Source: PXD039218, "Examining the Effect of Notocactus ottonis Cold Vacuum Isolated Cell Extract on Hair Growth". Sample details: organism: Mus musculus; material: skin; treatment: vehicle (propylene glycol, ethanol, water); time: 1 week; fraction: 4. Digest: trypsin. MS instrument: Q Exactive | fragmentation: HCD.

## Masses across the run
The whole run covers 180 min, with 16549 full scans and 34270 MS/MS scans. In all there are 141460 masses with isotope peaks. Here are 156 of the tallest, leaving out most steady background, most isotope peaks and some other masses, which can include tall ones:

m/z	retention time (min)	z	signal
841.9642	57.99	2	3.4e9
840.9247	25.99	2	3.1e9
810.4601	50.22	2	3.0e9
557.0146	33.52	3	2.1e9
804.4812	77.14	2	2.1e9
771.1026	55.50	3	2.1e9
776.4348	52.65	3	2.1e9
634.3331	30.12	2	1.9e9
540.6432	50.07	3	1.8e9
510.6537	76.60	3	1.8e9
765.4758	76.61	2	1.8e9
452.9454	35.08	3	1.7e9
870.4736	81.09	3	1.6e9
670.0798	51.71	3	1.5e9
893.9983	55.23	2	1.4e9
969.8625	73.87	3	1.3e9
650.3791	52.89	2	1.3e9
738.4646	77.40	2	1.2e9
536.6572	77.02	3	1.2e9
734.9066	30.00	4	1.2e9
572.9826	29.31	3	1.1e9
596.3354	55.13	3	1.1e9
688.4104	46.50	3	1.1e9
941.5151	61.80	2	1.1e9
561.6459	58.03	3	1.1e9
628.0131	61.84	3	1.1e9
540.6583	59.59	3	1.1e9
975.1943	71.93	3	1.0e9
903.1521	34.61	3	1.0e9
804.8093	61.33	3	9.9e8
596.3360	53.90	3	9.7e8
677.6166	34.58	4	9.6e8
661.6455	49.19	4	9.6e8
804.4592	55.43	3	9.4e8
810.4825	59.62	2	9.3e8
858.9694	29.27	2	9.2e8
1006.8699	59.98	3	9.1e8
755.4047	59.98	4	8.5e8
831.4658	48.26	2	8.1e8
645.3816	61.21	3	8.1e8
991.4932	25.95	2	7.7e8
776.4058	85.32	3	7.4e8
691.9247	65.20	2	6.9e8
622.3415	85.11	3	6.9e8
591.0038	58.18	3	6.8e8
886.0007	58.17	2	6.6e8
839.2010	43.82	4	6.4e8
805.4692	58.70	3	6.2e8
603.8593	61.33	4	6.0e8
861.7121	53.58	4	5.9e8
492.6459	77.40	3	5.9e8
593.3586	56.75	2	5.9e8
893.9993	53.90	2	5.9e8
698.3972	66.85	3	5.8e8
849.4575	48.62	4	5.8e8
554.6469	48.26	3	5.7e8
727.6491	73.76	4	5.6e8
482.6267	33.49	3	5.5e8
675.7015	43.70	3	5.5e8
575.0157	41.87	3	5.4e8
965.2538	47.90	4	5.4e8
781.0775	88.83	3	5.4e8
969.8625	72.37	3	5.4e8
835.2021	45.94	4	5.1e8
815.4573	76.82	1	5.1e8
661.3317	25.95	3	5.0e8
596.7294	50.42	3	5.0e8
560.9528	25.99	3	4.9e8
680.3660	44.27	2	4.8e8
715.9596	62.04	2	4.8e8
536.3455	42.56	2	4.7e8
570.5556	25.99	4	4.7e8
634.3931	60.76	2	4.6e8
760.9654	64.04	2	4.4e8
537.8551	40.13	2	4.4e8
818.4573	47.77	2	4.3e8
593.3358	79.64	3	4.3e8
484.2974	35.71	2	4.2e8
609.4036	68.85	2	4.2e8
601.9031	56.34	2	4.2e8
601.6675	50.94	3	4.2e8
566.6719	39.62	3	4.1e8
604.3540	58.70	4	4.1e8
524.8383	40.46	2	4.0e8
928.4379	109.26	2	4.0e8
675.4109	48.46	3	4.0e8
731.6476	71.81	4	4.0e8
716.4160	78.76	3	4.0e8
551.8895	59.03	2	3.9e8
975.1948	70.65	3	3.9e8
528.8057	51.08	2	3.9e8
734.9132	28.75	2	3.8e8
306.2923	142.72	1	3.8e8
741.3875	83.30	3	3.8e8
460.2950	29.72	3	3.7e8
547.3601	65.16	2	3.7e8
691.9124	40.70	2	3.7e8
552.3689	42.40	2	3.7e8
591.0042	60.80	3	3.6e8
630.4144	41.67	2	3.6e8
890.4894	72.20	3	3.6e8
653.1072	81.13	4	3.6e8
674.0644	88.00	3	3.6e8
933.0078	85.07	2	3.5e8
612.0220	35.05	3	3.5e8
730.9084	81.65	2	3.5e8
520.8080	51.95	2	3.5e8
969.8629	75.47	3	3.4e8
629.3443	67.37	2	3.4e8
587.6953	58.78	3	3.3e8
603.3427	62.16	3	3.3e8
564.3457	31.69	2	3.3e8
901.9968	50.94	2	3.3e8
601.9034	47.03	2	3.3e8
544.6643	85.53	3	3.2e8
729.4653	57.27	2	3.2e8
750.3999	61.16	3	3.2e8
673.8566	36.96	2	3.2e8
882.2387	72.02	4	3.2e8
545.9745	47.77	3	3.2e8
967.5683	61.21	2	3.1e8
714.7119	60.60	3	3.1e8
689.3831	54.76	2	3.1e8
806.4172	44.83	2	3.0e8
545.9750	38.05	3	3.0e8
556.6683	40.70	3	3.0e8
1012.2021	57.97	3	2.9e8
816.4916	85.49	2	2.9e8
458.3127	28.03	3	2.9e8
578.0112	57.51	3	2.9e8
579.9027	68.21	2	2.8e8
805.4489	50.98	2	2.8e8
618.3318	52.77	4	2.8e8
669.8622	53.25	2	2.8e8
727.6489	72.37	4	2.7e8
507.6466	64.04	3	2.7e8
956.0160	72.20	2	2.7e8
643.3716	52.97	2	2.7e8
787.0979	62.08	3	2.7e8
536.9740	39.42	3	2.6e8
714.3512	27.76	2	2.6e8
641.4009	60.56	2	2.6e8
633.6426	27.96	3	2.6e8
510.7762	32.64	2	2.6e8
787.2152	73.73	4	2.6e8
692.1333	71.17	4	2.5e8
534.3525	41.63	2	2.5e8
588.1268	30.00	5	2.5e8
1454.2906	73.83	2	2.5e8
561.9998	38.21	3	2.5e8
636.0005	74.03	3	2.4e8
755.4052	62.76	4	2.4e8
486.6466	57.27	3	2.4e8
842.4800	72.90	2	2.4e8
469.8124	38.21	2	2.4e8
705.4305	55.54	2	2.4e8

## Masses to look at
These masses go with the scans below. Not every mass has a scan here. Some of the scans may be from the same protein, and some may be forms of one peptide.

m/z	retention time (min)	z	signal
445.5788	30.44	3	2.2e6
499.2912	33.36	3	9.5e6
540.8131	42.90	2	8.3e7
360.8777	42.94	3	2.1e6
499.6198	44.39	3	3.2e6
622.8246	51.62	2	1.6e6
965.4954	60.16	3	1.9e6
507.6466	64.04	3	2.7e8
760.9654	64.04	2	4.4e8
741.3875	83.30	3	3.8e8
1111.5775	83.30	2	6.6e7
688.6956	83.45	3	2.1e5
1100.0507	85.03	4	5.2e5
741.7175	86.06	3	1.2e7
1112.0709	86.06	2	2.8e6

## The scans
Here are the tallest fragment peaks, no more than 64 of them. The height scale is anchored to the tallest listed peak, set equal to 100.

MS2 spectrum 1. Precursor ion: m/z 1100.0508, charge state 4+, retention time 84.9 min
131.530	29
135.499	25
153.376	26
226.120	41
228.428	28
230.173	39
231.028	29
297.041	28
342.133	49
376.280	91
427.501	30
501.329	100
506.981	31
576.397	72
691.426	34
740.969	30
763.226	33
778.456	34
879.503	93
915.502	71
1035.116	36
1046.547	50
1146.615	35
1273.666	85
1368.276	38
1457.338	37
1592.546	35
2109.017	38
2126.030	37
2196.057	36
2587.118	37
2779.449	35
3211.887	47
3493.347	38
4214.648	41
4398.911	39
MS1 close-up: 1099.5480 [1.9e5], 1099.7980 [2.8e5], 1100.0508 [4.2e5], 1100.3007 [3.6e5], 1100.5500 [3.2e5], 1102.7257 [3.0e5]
Suggested sequence: (tmt)-ASLPESTMVQPSTQELC(cam)TTLC(cam)PEDPQADTVTSDTVK(tmt) via the M+2 peak
Conf.: highly likely
Close rivals: nothing close
Marked peaks:
* 230.173 = cleaved tag
* 342.133 = internal PED
* 376.280 = y1
* 501.329 = b3
* 576.397 = y3
* 691.426 = y4
* 778.456 = y5
* 879.503 = y6
* 915.502 = b7
* 1046.547 = b8
* 1273.666 = b10

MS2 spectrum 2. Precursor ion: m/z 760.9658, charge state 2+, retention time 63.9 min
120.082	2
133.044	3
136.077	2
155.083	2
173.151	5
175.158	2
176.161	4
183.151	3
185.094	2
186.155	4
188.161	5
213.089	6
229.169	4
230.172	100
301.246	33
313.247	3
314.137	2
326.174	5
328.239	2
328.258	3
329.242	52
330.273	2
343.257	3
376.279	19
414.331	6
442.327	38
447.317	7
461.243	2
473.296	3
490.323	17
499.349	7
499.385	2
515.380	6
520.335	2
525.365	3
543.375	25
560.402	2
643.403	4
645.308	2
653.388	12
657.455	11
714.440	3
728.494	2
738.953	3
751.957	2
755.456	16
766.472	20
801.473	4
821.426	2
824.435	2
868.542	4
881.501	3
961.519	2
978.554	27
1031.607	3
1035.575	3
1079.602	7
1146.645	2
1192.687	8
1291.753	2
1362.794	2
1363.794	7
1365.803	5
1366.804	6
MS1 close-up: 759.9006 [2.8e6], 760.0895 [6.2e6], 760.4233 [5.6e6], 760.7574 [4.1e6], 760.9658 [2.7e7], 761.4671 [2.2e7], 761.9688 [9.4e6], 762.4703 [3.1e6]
Suggested sequence: (tmt)-VLTPDLYNK(tmt)
Conf.: almost certain
Close rivals: nothing close
Marked peaks:
* 136.077 = imm. Y
* 185.094 = internal PD-28
* 213.089 = internal PD
* 230.172 = cleaved tag
* 301.246 = a1
* 314.137 = internal TPD
* 326.174 = internal PDL
* 329.242 = b1
* 376.279 = y1
* 414.331 = a2
* 442.327 = b2
* 473.296 = y2-17
* 490.323 = y2
* 515.380 = a3
* 525.365 = b3-18
* 543.375 = b3
* 653.388 = y3
* 751.957 = parent-18(2+)
* 755.456 = b5
* 766.472 = y4
* 868.542 = b6
* 881.501 = y5
* 961.519 = y6-17
* 978.554 = y6
* 1031.607 = b7
* 1079.602 = y7
* 1192.687 = y8

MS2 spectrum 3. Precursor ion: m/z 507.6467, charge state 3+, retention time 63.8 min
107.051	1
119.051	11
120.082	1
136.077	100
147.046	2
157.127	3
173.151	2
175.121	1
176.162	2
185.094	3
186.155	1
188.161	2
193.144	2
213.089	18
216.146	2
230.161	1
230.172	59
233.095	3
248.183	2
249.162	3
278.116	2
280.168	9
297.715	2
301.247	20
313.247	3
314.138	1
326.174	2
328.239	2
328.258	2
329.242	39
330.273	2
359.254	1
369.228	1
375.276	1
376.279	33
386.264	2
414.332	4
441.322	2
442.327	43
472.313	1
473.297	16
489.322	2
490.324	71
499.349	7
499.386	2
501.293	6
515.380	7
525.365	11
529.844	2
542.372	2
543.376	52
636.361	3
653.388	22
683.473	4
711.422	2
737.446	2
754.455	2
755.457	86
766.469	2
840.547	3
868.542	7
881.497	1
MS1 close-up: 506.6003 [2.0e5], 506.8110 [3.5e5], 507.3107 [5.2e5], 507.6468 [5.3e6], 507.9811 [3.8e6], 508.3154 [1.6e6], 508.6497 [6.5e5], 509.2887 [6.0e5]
Same neutral mass as scan 2, in a different charge state and at about the same time. The peaks in common include scan 2's b3, b5, b6, y1, y2, y3, y4 and y5.
Suggested sequence: (tmt)-VLTPDLYNK(tmt)
Conf.: almost certain
Close rivals: nothing close
Marked peaks:
* 136.077 = imm. Y
* 185.094 = internal PD-28
* 213.089 = internal PD
* 230.172 = cleaved tag
* 278.116 = internal YN
* 301.247 = a1
* 314.138 = internal TPD
* 326.174 = internal PDL
* 329.242 = b1
* 359.254 = y1-17
* 376.279 = y1
* 414.332 = a2
* 442.327 = b2
* 472.313 = y2-18
* 473.297 = y2-17
* 490.324 = y2
* 515.380 = a3
* 525.365 = b3-18
* 543.376 = b3
* 636.361 = y3-17
* 653.388 = y3
* 737.446 = b5-18
* 755.457 = b5
* 766.469 = y4
* 840.547 = a6
* 868.542 = b6
* 881.497 = y5

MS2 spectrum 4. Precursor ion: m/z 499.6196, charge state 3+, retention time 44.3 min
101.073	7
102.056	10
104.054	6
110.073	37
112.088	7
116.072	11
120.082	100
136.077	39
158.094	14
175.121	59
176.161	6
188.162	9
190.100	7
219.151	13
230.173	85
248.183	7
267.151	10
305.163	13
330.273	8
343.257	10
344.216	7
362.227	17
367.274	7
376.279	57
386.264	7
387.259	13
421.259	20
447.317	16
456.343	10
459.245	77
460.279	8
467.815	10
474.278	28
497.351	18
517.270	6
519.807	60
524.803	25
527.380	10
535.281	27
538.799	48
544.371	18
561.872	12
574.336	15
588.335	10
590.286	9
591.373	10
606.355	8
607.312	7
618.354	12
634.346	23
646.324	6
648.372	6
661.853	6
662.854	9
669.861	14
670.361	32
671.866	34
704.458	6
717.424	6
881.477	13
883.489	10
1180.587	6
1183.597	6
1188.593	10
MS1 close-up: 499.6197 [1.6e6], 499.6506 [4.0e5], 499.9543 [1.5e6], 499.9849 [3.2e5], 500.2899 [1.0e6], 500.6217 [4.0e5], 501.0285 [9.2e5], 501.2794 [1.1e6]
Suggested sequence: (tmt)-GGN(deam)MK(tmt)EVFR
Conf.: almost certain
Close rivals: nothing close
Marked peaks:
* 102.056 = imm. E
* 104.054 = imm. M
* 112.088 = imm. R-17
* 120.082 = imm. F
* 158.094 = y1-17
* 175.121 = y1
* 230.173 = cleaved tag
* 305.163 = y2-17
* 344.216 = b2
* 421.259 = y3
* 459.245 = b3
* 474.278 = b5(2+)
* 519.807 = y6(2+)
* 538.799 = b6(2+)
* 588.335 = b7(2+)
* 590.286 = b4
* 618.354 = internal MK(tmt)E
* 717.424 = internal MK(tmt)EV

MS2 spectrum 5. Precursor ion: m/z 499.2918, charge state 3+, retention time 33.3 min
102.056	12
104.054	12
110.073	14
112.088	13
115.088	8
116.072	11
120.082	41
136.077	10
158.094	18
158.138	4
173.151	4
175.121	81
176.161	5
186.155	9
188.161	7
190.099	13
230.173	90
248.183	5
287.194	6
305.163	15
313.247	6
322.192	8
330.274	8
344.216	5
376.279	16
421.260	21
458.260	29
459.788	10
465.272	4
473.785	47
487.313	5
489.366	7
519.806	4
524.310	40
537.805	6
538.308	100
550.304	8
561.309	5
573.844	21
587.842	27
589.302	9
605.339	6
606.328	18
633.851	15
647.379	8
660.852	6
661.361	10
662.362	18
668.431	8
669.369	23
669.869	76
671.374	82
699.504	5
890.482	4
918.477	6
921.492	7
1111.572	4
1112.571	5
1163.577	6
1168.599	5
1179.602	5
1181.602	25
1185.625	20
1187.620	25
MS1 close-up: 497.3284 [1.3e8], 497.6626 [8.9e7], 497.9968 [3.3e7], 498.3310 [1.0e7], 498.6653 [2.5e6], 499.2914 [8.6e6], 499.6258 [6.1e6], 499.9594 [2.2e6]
Relative to scan 4, this peptide measures about 0.98 Da lighter. The peaks in common include scan 4's b2, y1, y3 and y6(2+). Shifted by that mass, divided by the ion's charge: scan 4's b3 to 458.260, b4 to 589.302, b5(2+) to 473.785, b6(2+) to 538.308, b7(2+) to 587.842.
Suggested sequence: (tmt)-GGNMK(tmt)EVFR
Conf.: almost certain
Close rivals: nothing close
Marked peaks:
* 102.056 = imm. E
* 104.054 = imm. M
* 112.088 = imm. R-17
* 120.082 = imm. F
* 158.094 = y1-17
* 175.121 = y1
* 230.173 = cleaved tag
* 287.194 = b1
* 305.163 = y2-17
* 322.192 = y2
* 344.216 = b2
* 421.260 = y3
* 458.260 = b3
* 465.272 = b5-17(2+)
* 473.785 = b5(2+)
* 519.806 = y6(2+)
* 538.308 = b6(2+)
* 550.304 = y4
* 561.309 = a4
* 587.842 = b7(2+)
* 589.302 = b4
* 605.339 = y8(2+)

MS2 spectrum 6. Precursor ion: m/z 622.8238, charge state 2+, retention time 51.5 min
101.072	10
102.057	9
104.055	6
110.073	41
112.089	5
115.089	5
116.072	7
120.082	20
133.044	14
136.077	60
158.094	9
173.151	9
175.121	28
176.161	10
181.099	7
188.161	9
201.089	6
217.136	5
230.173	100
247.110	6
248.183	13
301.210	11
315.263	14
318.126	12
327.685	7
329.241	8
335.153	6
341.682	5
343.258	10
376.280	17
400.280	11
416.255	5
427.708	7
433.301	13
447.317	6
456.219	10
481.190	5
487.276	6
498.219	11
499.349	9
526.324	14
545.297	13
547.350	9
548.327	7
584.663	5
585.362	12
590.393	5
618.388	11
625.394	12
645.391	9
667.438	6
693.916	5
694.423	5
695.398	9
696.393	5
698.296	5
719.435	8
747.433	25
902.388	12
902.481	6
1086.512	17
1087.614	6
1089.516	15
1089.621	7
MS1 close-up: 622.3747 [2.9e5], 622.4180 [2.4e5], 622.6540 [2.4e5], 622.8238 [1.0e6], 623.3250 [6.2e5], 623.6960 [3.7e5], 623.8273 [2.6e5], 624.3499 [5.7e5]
Suggested sequence: (tmt)-LGFAEYC(cam)R
Conf.: almost certain
Close rivals: nothing close
Marked peaks:
* 102.057 = imm. E
* 112.089 = imm. R-17
* 120.082 = imm. F
* 133.044 = imm. C(cam)
* 136.077 = imm. Y
* 158.094 = y1-17
* 175.121 = y1
* 230.173 = cleaved tag
* 315.263 = a1
* 318.126 = y2-17
* 335.153 = y2
* 343.258 = b1
* 400.280 = b2
* 481.190 = y3-17
* 498.219 = y3
* 547.350 = b3
* 590.393 = a4
* 618.388 = b4
* 698.296 = y5
* 719.435 = a5
* 747.433 = b5
* 902.388 = y7

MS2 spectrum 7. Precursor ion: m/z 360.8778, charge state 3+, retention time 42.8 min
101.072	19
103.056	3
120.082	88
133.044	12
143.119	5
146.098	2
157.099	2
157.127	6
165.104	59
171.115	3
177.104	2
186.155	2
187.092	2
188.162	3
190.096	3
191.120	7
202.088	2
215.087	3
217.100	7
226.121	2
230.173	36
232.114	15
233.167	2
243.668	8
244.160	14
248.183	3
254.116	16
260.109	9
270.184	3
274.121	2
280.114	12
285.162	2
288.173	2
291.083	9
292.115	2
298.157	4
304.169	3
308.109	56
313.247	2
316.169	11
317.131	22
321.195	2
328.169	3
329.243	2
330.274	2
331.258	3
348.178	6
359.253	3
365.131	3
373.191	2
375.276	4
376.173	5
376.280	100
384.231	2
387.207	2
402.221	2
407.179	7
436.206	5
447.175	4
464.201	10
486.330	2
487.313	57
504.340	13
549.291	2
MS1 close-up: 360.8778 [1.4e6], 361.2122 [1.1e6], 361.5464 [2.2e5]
Suggested sequence: FC(cam)VGLQK(tmt)
Conf.: almost certain
Close rivals: nothing close
Marked peaks:
* 101.072 = imm. Q
* 120.082 = imm. F
* 133.044 = imm. C(cam)
* 143.119 = internal GL-28
* 157.099 = internal VG
* 171.115 = internal GL
* 230.173 = cleaved tag
* 232.114 = internal C(cam)V-28
* 244.160 = y2-17(2+)
* 260.109 = internal C(cam)V
* 270.184 = internal VGL
* 280.114 = a2
* 308.109 = b2
* 317.131 = internal C(cam)VG
* 359.253 = y1-17
* 376.280 = y1
* 407.179 = b3
* 436.206 = a4
* 464.201 = b4
* 486.330 = y2-18
* 487.313 = y2-17
* 504.340 = y2

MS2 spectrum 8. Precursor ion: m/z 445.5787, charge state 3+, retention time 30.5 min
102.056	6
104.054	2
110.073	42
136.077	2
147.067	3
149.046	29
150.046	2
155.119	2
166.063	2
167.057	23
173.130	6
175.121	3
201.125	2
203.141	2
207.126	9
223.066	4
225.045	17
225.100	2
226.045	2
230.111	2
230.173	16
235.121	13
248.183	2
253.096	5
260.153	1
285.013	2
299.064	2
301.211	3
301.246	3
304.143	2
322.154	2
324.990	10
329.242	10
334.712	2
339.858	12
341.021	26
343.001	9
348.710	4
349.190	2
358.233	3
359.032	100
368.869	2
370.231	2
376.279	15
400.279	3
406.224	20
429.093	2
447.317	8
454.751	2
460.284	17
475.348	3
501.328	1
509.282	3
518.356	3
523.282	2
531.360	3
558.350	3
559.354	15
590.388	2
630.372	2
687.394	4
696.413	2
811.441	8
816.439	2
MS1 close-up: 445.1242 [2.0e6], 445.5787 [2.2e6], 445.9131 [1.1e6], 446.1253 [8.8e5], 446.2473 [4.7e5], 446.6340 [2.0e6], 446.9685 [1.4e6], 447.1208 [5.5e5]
Suggested sequence: (tmt)-VMVHDPHSLA
Conf.: almost certain
Close rivals: nothing close
Marked peaks:
* 104.054 = imm. M
* 110.073 = imm. H
* 203.141 = y2
* 230.173 = cleaved tag
* 301.246 = a1
* 304.143 = internal PHS-18
* 322.154 = internal PHS
* 329.242 = b1
* 348.710 = b4(2+)
* 406.224 = b5(2+)
* 454.751 = b6(2+)
* 460.284 = b2
* 523.282 = b7(2+)
* 531.360 = a3
* 559.354 = b3
* 696.413 = b4
* 811.441 = b5

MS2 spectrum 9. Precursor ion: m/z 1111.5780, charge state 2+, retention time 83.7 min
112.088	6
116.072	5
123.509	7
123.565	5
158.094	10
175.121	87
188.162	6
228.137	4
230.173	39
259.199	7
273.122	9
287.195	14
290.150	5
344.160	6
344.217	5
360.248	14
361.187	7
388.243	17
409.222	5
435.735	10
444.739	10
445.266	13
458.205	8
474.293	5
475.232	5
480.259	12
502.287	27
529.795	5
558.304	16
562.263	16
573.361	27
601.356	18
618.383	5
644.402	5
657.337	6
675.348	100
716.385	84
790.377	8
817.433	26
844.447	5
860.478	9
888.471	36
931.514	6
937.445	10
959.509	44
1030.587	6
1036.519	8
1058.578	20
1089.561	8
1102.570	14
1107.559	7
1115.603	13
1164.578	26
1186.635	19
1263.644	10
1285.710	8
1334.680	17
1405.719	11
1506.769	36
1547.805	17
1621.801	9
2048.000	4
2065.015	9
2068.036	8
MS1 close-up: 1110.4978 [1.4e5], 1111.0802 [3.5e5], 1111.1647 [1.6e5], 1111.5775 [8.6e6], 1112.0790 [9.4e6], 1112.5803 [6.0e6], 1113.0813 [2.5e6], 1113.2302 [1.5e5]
Suggested sequence: (tmt)-GTGGVDTAAVGAVFDISNADR
Conf.: almost certain
Close rivals: nothing close
Marked peaks:
* 112.088 = imm. R-17
* 158.094 = y1-17
* 175.121 = y1
* 228.137 = internal AVG
* 230.173 = cleaved tag
* 259.199 = a1
* 273.122 = y2-17
* 287.195 = b1
* 290.150 = y2
* 344.160 = y3-17
* 360.248 = a2
* 361.187 = y3
* 388.243 = b2
* 445.266 = b3
* 458.205 = y4-17
* 474.293 = a4
* 475.232 = y4
* 502.287 = b4
* 562.263 = y5
* 573.361 = a5
* 601.356 = b5
* 657.337 = y6-18
* 675.348 = y6
* 716.385 = b6
* 790.377 = y7
* 817.433 = b7
* 860.478 = a8
* 888.471 = b8
* 931.514 = a9
* 937.445 = y8
* 959.509 = b9
* 1030.587 = a10
* 1036.519 = y9
* 1058.578 = b10
* 1102.570 = parent-18(2+)
* 1107.559 = y10
* 1115.603 = b11
* 1164.578 = y11
* 1186.635 = b12
* 1263.644 = y12
* 1285.710 = b13
* 1334.680 = y13
* 1405.719 = y14
* 1506.769 = y15
* 1547.805 = b15
* 1621.801 = y16

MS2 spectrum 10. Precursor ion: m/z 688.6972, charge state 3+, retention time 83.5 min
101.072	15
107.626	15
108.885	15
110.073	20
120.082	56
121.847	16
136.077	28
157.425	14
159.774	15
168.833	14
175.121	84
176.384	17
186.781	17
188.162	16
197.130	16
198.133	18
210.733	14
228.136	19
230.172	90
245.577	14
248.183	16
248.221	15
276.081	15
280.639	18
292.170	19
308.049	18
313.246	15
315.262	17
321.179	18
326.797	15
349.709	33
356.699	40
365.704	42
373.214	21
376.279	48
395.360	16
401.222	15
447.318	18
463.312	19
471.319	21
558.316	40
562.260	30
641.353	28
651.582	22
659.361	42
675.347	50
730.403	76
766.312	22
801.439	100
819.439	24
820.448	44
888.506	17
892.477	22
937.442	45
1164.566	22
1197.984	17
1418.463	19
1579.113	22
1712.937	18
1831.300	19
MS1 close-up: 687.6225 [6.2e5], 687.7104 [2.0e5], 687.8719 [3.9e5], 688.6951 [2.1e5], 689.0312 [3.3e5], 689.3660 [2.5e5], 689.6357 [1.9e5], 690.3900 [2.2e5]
Relative to scan 9, this peptide measures about 158.07 Da lighter. Shared peaks include scan 9's y1, y5, y6, y8 and y11. Moved by the same mass: that scan's b6 to 558.316 (b4 here), b7 to 659.361 (b5 here), b8 to 730.403 (b6 here), b9 to 801.439 (b7 here).
Suggested sequence: (tmt)-GGVDTAAVGAVFDISNADR
Conf.: almost certain
Close rivals: nothing close
Marked peaks:
* 120.082 = imm. F
* 175.121 = y1
* 228.136 = internal AVG
* 230.172 = cleaved tag
* 558.316 = b4
* 562.260 = y5
* 641.353 = b5-18
* 659.361 = b5
* 675.347 = y6
* 730.403 = b6
* 801.439 = b7
* 937.442 = y8
* 1164.566 = y11

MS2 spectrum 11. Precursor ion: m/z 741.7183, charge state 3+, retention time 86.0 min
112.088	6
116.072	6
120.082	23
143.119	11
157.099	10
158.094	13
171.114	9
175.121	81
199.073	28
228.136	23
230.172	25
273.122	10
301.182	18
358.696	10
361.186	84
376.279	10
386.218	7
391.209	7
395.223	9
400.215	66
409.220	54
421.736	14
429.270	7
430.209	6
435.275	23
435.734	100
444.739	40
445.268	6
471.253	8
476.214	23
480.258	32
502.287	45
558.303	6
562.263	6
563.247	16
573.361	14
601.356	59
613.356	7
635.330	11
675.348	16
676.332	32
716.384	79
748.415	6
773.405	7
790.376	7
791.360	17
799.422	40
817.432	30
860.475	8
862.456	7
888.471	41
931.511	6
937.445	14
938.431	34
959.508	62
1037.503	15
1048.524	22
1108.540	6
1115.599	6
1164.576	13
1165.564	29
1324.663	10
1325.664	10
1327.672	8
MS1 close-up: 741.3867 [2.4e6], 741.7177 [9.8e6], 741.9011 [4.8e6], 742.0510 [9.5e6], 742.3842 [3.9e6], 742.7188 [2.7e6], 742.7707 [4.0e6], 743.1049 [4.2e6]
Relative to scan 9, the neutral mass is about 0.99 Da heavier. Shared peaks include scan 9's b5, b6, b7, b8, b9, b11, y1 and y3. Shifted by that mass: scan 9's y4 to 476.214, y5 to 563.247, y6 to 676.332, y7 to 791.360, y8 to 938.431.
Suggested sequence: (tmt)-GTGGVDTAAVGAVFDISN(deam)ADR
Conf.: almost certain
Close rivals: nothing close
Marked peaks:
* 112.088 = imm. R-17
* 120.082 = imm. F
* 143.119 = internal AV-28
* 157.099 = internal GV
* 158.094 = y1-17
* 171.114 = internal AV
* 175.121 = y1
* 228.136 = internal AVG
* 230.172 = cleaved tag
* 273.122 = y2-17
* 361.186 = y3
* 445.268 = b3
* 476.214 = y4
* 502.287 = b4
* 563.247 = y5
* 573.361 = a5
* 601.356 = b5
* 676.332 = y6
* 716.384 = b6
* 791.360 = y7
* 799.422 = b7-18
* 817.432 = b7
* 860.475 = a8
* 888.471 = b8
* 931.511 = a9
* 938.431 = y8
* 959.508 = b9
* 1037.503 = y9
* 1108.540 = y10
* 1115.599 = b11
* 1165.564 = y11

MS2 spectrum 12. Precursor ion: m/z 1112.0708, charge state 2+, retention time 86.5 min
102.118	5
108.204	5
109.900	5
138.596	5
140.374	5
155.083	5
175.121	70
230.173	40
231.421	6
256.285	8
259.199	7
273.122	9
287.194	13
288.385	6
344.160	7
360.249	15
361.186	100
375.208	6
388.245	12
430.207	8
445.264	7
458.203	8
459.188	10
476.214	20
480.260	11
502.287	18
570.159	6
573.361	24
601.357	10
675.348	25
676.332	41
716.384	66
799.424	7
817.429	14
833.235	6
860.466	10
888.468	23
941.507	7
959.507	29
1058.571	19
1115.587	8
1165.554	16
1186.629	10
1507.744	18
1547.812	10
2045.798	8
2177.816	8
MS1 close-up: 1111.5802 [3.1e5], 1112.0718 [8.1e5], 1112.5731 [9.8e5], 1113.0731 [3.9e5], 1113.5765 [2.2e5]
The same neutral mass as scan 11, in a different charge state and at about the same time. Shared peaks include that scan's b8, b9, b11, y1, y3, y4, y6 and y11.
Suggested sequence: (tmt)-GTGGVDTAAVGAVFDISN(deam)ADR
Conf.: almost certain
Close rivals: nothing close
Marked peaks:
* 175.121 = y1
* 230.173 = cleaved tag
* 259.199 = a1
* 273.122 = y2-17
* 287.194 = b1
* 344.160 = y3-17
* 360.249 = a2
* 361.186 = y3
* 375.208 = internal GAVF
* 388.245 = b2
* 445.264 = b3
* 458.203 = y4-18
* 459.188 = y4-17
* 476.214 = y4
* 502.287 = b4
* 573.361 = a5
* 601.357 = b5
* 676.332 = y6
* 716.384 = b6
* 799.424 = b7-18
* 817.429 = b7
* 888.468 = b8
* 941.507 = b9-18
* 959.507 = b9
* 1058.571 = b10
* 1115.587 = b11
* 1165.554 = y11
* 1186.629 = b12
* 1507.744 = y15
* 1547.812 = b15

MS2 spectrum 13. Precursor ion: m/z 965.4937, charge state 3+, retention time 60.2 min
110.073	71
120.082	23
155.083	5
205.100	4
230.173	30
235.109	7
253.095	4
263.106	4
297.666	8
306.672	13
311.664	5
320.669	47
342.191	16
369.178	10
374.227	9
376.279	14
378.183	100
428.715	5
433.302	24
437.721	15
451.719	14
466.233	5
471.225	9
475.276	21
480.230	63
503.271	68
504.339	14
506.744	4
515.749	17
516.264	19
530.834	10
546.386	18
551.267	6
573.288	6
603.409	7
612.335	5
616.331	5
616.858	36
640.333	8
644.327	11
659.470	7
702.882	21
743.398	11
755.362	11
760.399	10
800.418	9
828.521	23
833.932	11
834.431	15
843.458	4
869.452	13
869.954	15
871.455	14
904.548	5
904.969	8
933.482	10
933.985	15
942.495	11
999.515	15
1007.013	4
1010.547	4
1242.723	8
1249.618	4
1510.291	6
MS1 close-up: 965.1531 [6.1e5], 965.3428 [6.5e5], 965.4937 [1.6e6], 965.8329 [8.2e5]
Suggested sequence: not identified

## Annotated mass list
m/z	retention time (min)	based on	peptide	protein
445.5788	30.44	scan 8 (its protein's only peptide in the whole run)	(tmt)-VMVHDPHSLA	H2-K1 (rests on one peptide)
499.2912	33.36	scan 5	(tmt)-GGNMK(tmt)EVFR	Ckm
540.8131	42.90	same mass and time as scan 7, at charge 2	FC(cam)VGLQK(tmt)	Ckm
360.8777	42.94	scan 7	FC(cam)VGLQK(tmt)	Ckm
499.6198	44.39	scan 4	(tmt)-GGN(deam)MK(tmt)EVFR	Ckm
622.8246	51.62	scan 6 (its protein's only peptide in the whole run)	(tmt)-LGFAEYC(cam)R	Mcm6 (rests on one peptide)
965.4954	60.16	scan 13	no label	-
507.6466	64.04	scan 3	(tmt)-VLTPDLYNK(tmt)	Ckm
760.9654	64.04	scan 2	(tmt)-VLTPDLYNK(tmt)	Ckm
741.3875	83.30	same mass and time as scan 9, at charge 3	(tmt)-GTGGVDTAAVGAVFDISNADR	Ckm
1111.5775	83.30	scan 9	(tmt)-GTGGVDTAAVGAVFDISNADR	Ckm
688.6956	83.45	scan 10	(tmt)-GGVDTAAVGAVFDISNADR	Ckm
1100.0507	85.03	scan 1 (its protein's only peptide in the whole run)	(tmt)-ASLPESTMVQPSTQELC(cam)TTLC(cam)PEDPQADTVTSDTVK(tmt) via the M+2 peak	Akap13 (rests on one peptide)
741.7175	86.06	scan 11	(tmt)-GTGGVDTAAVGAVFDISN(deam)ADR	Ckm
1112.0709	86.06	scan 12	(tmt)-GTGGVDTAAVGAVFDISN(deam)ADR	Ckm

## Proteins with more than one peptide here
- Scans 2, 3, 4, 5, 7, 9, 10, 11 and 12: 5 peptides of Creatine kinase M-type (Ckm, P07310, Mus musculus). These scans cover residues 33-41, 243-251, 253-259 and 321-341 of its 381 residues.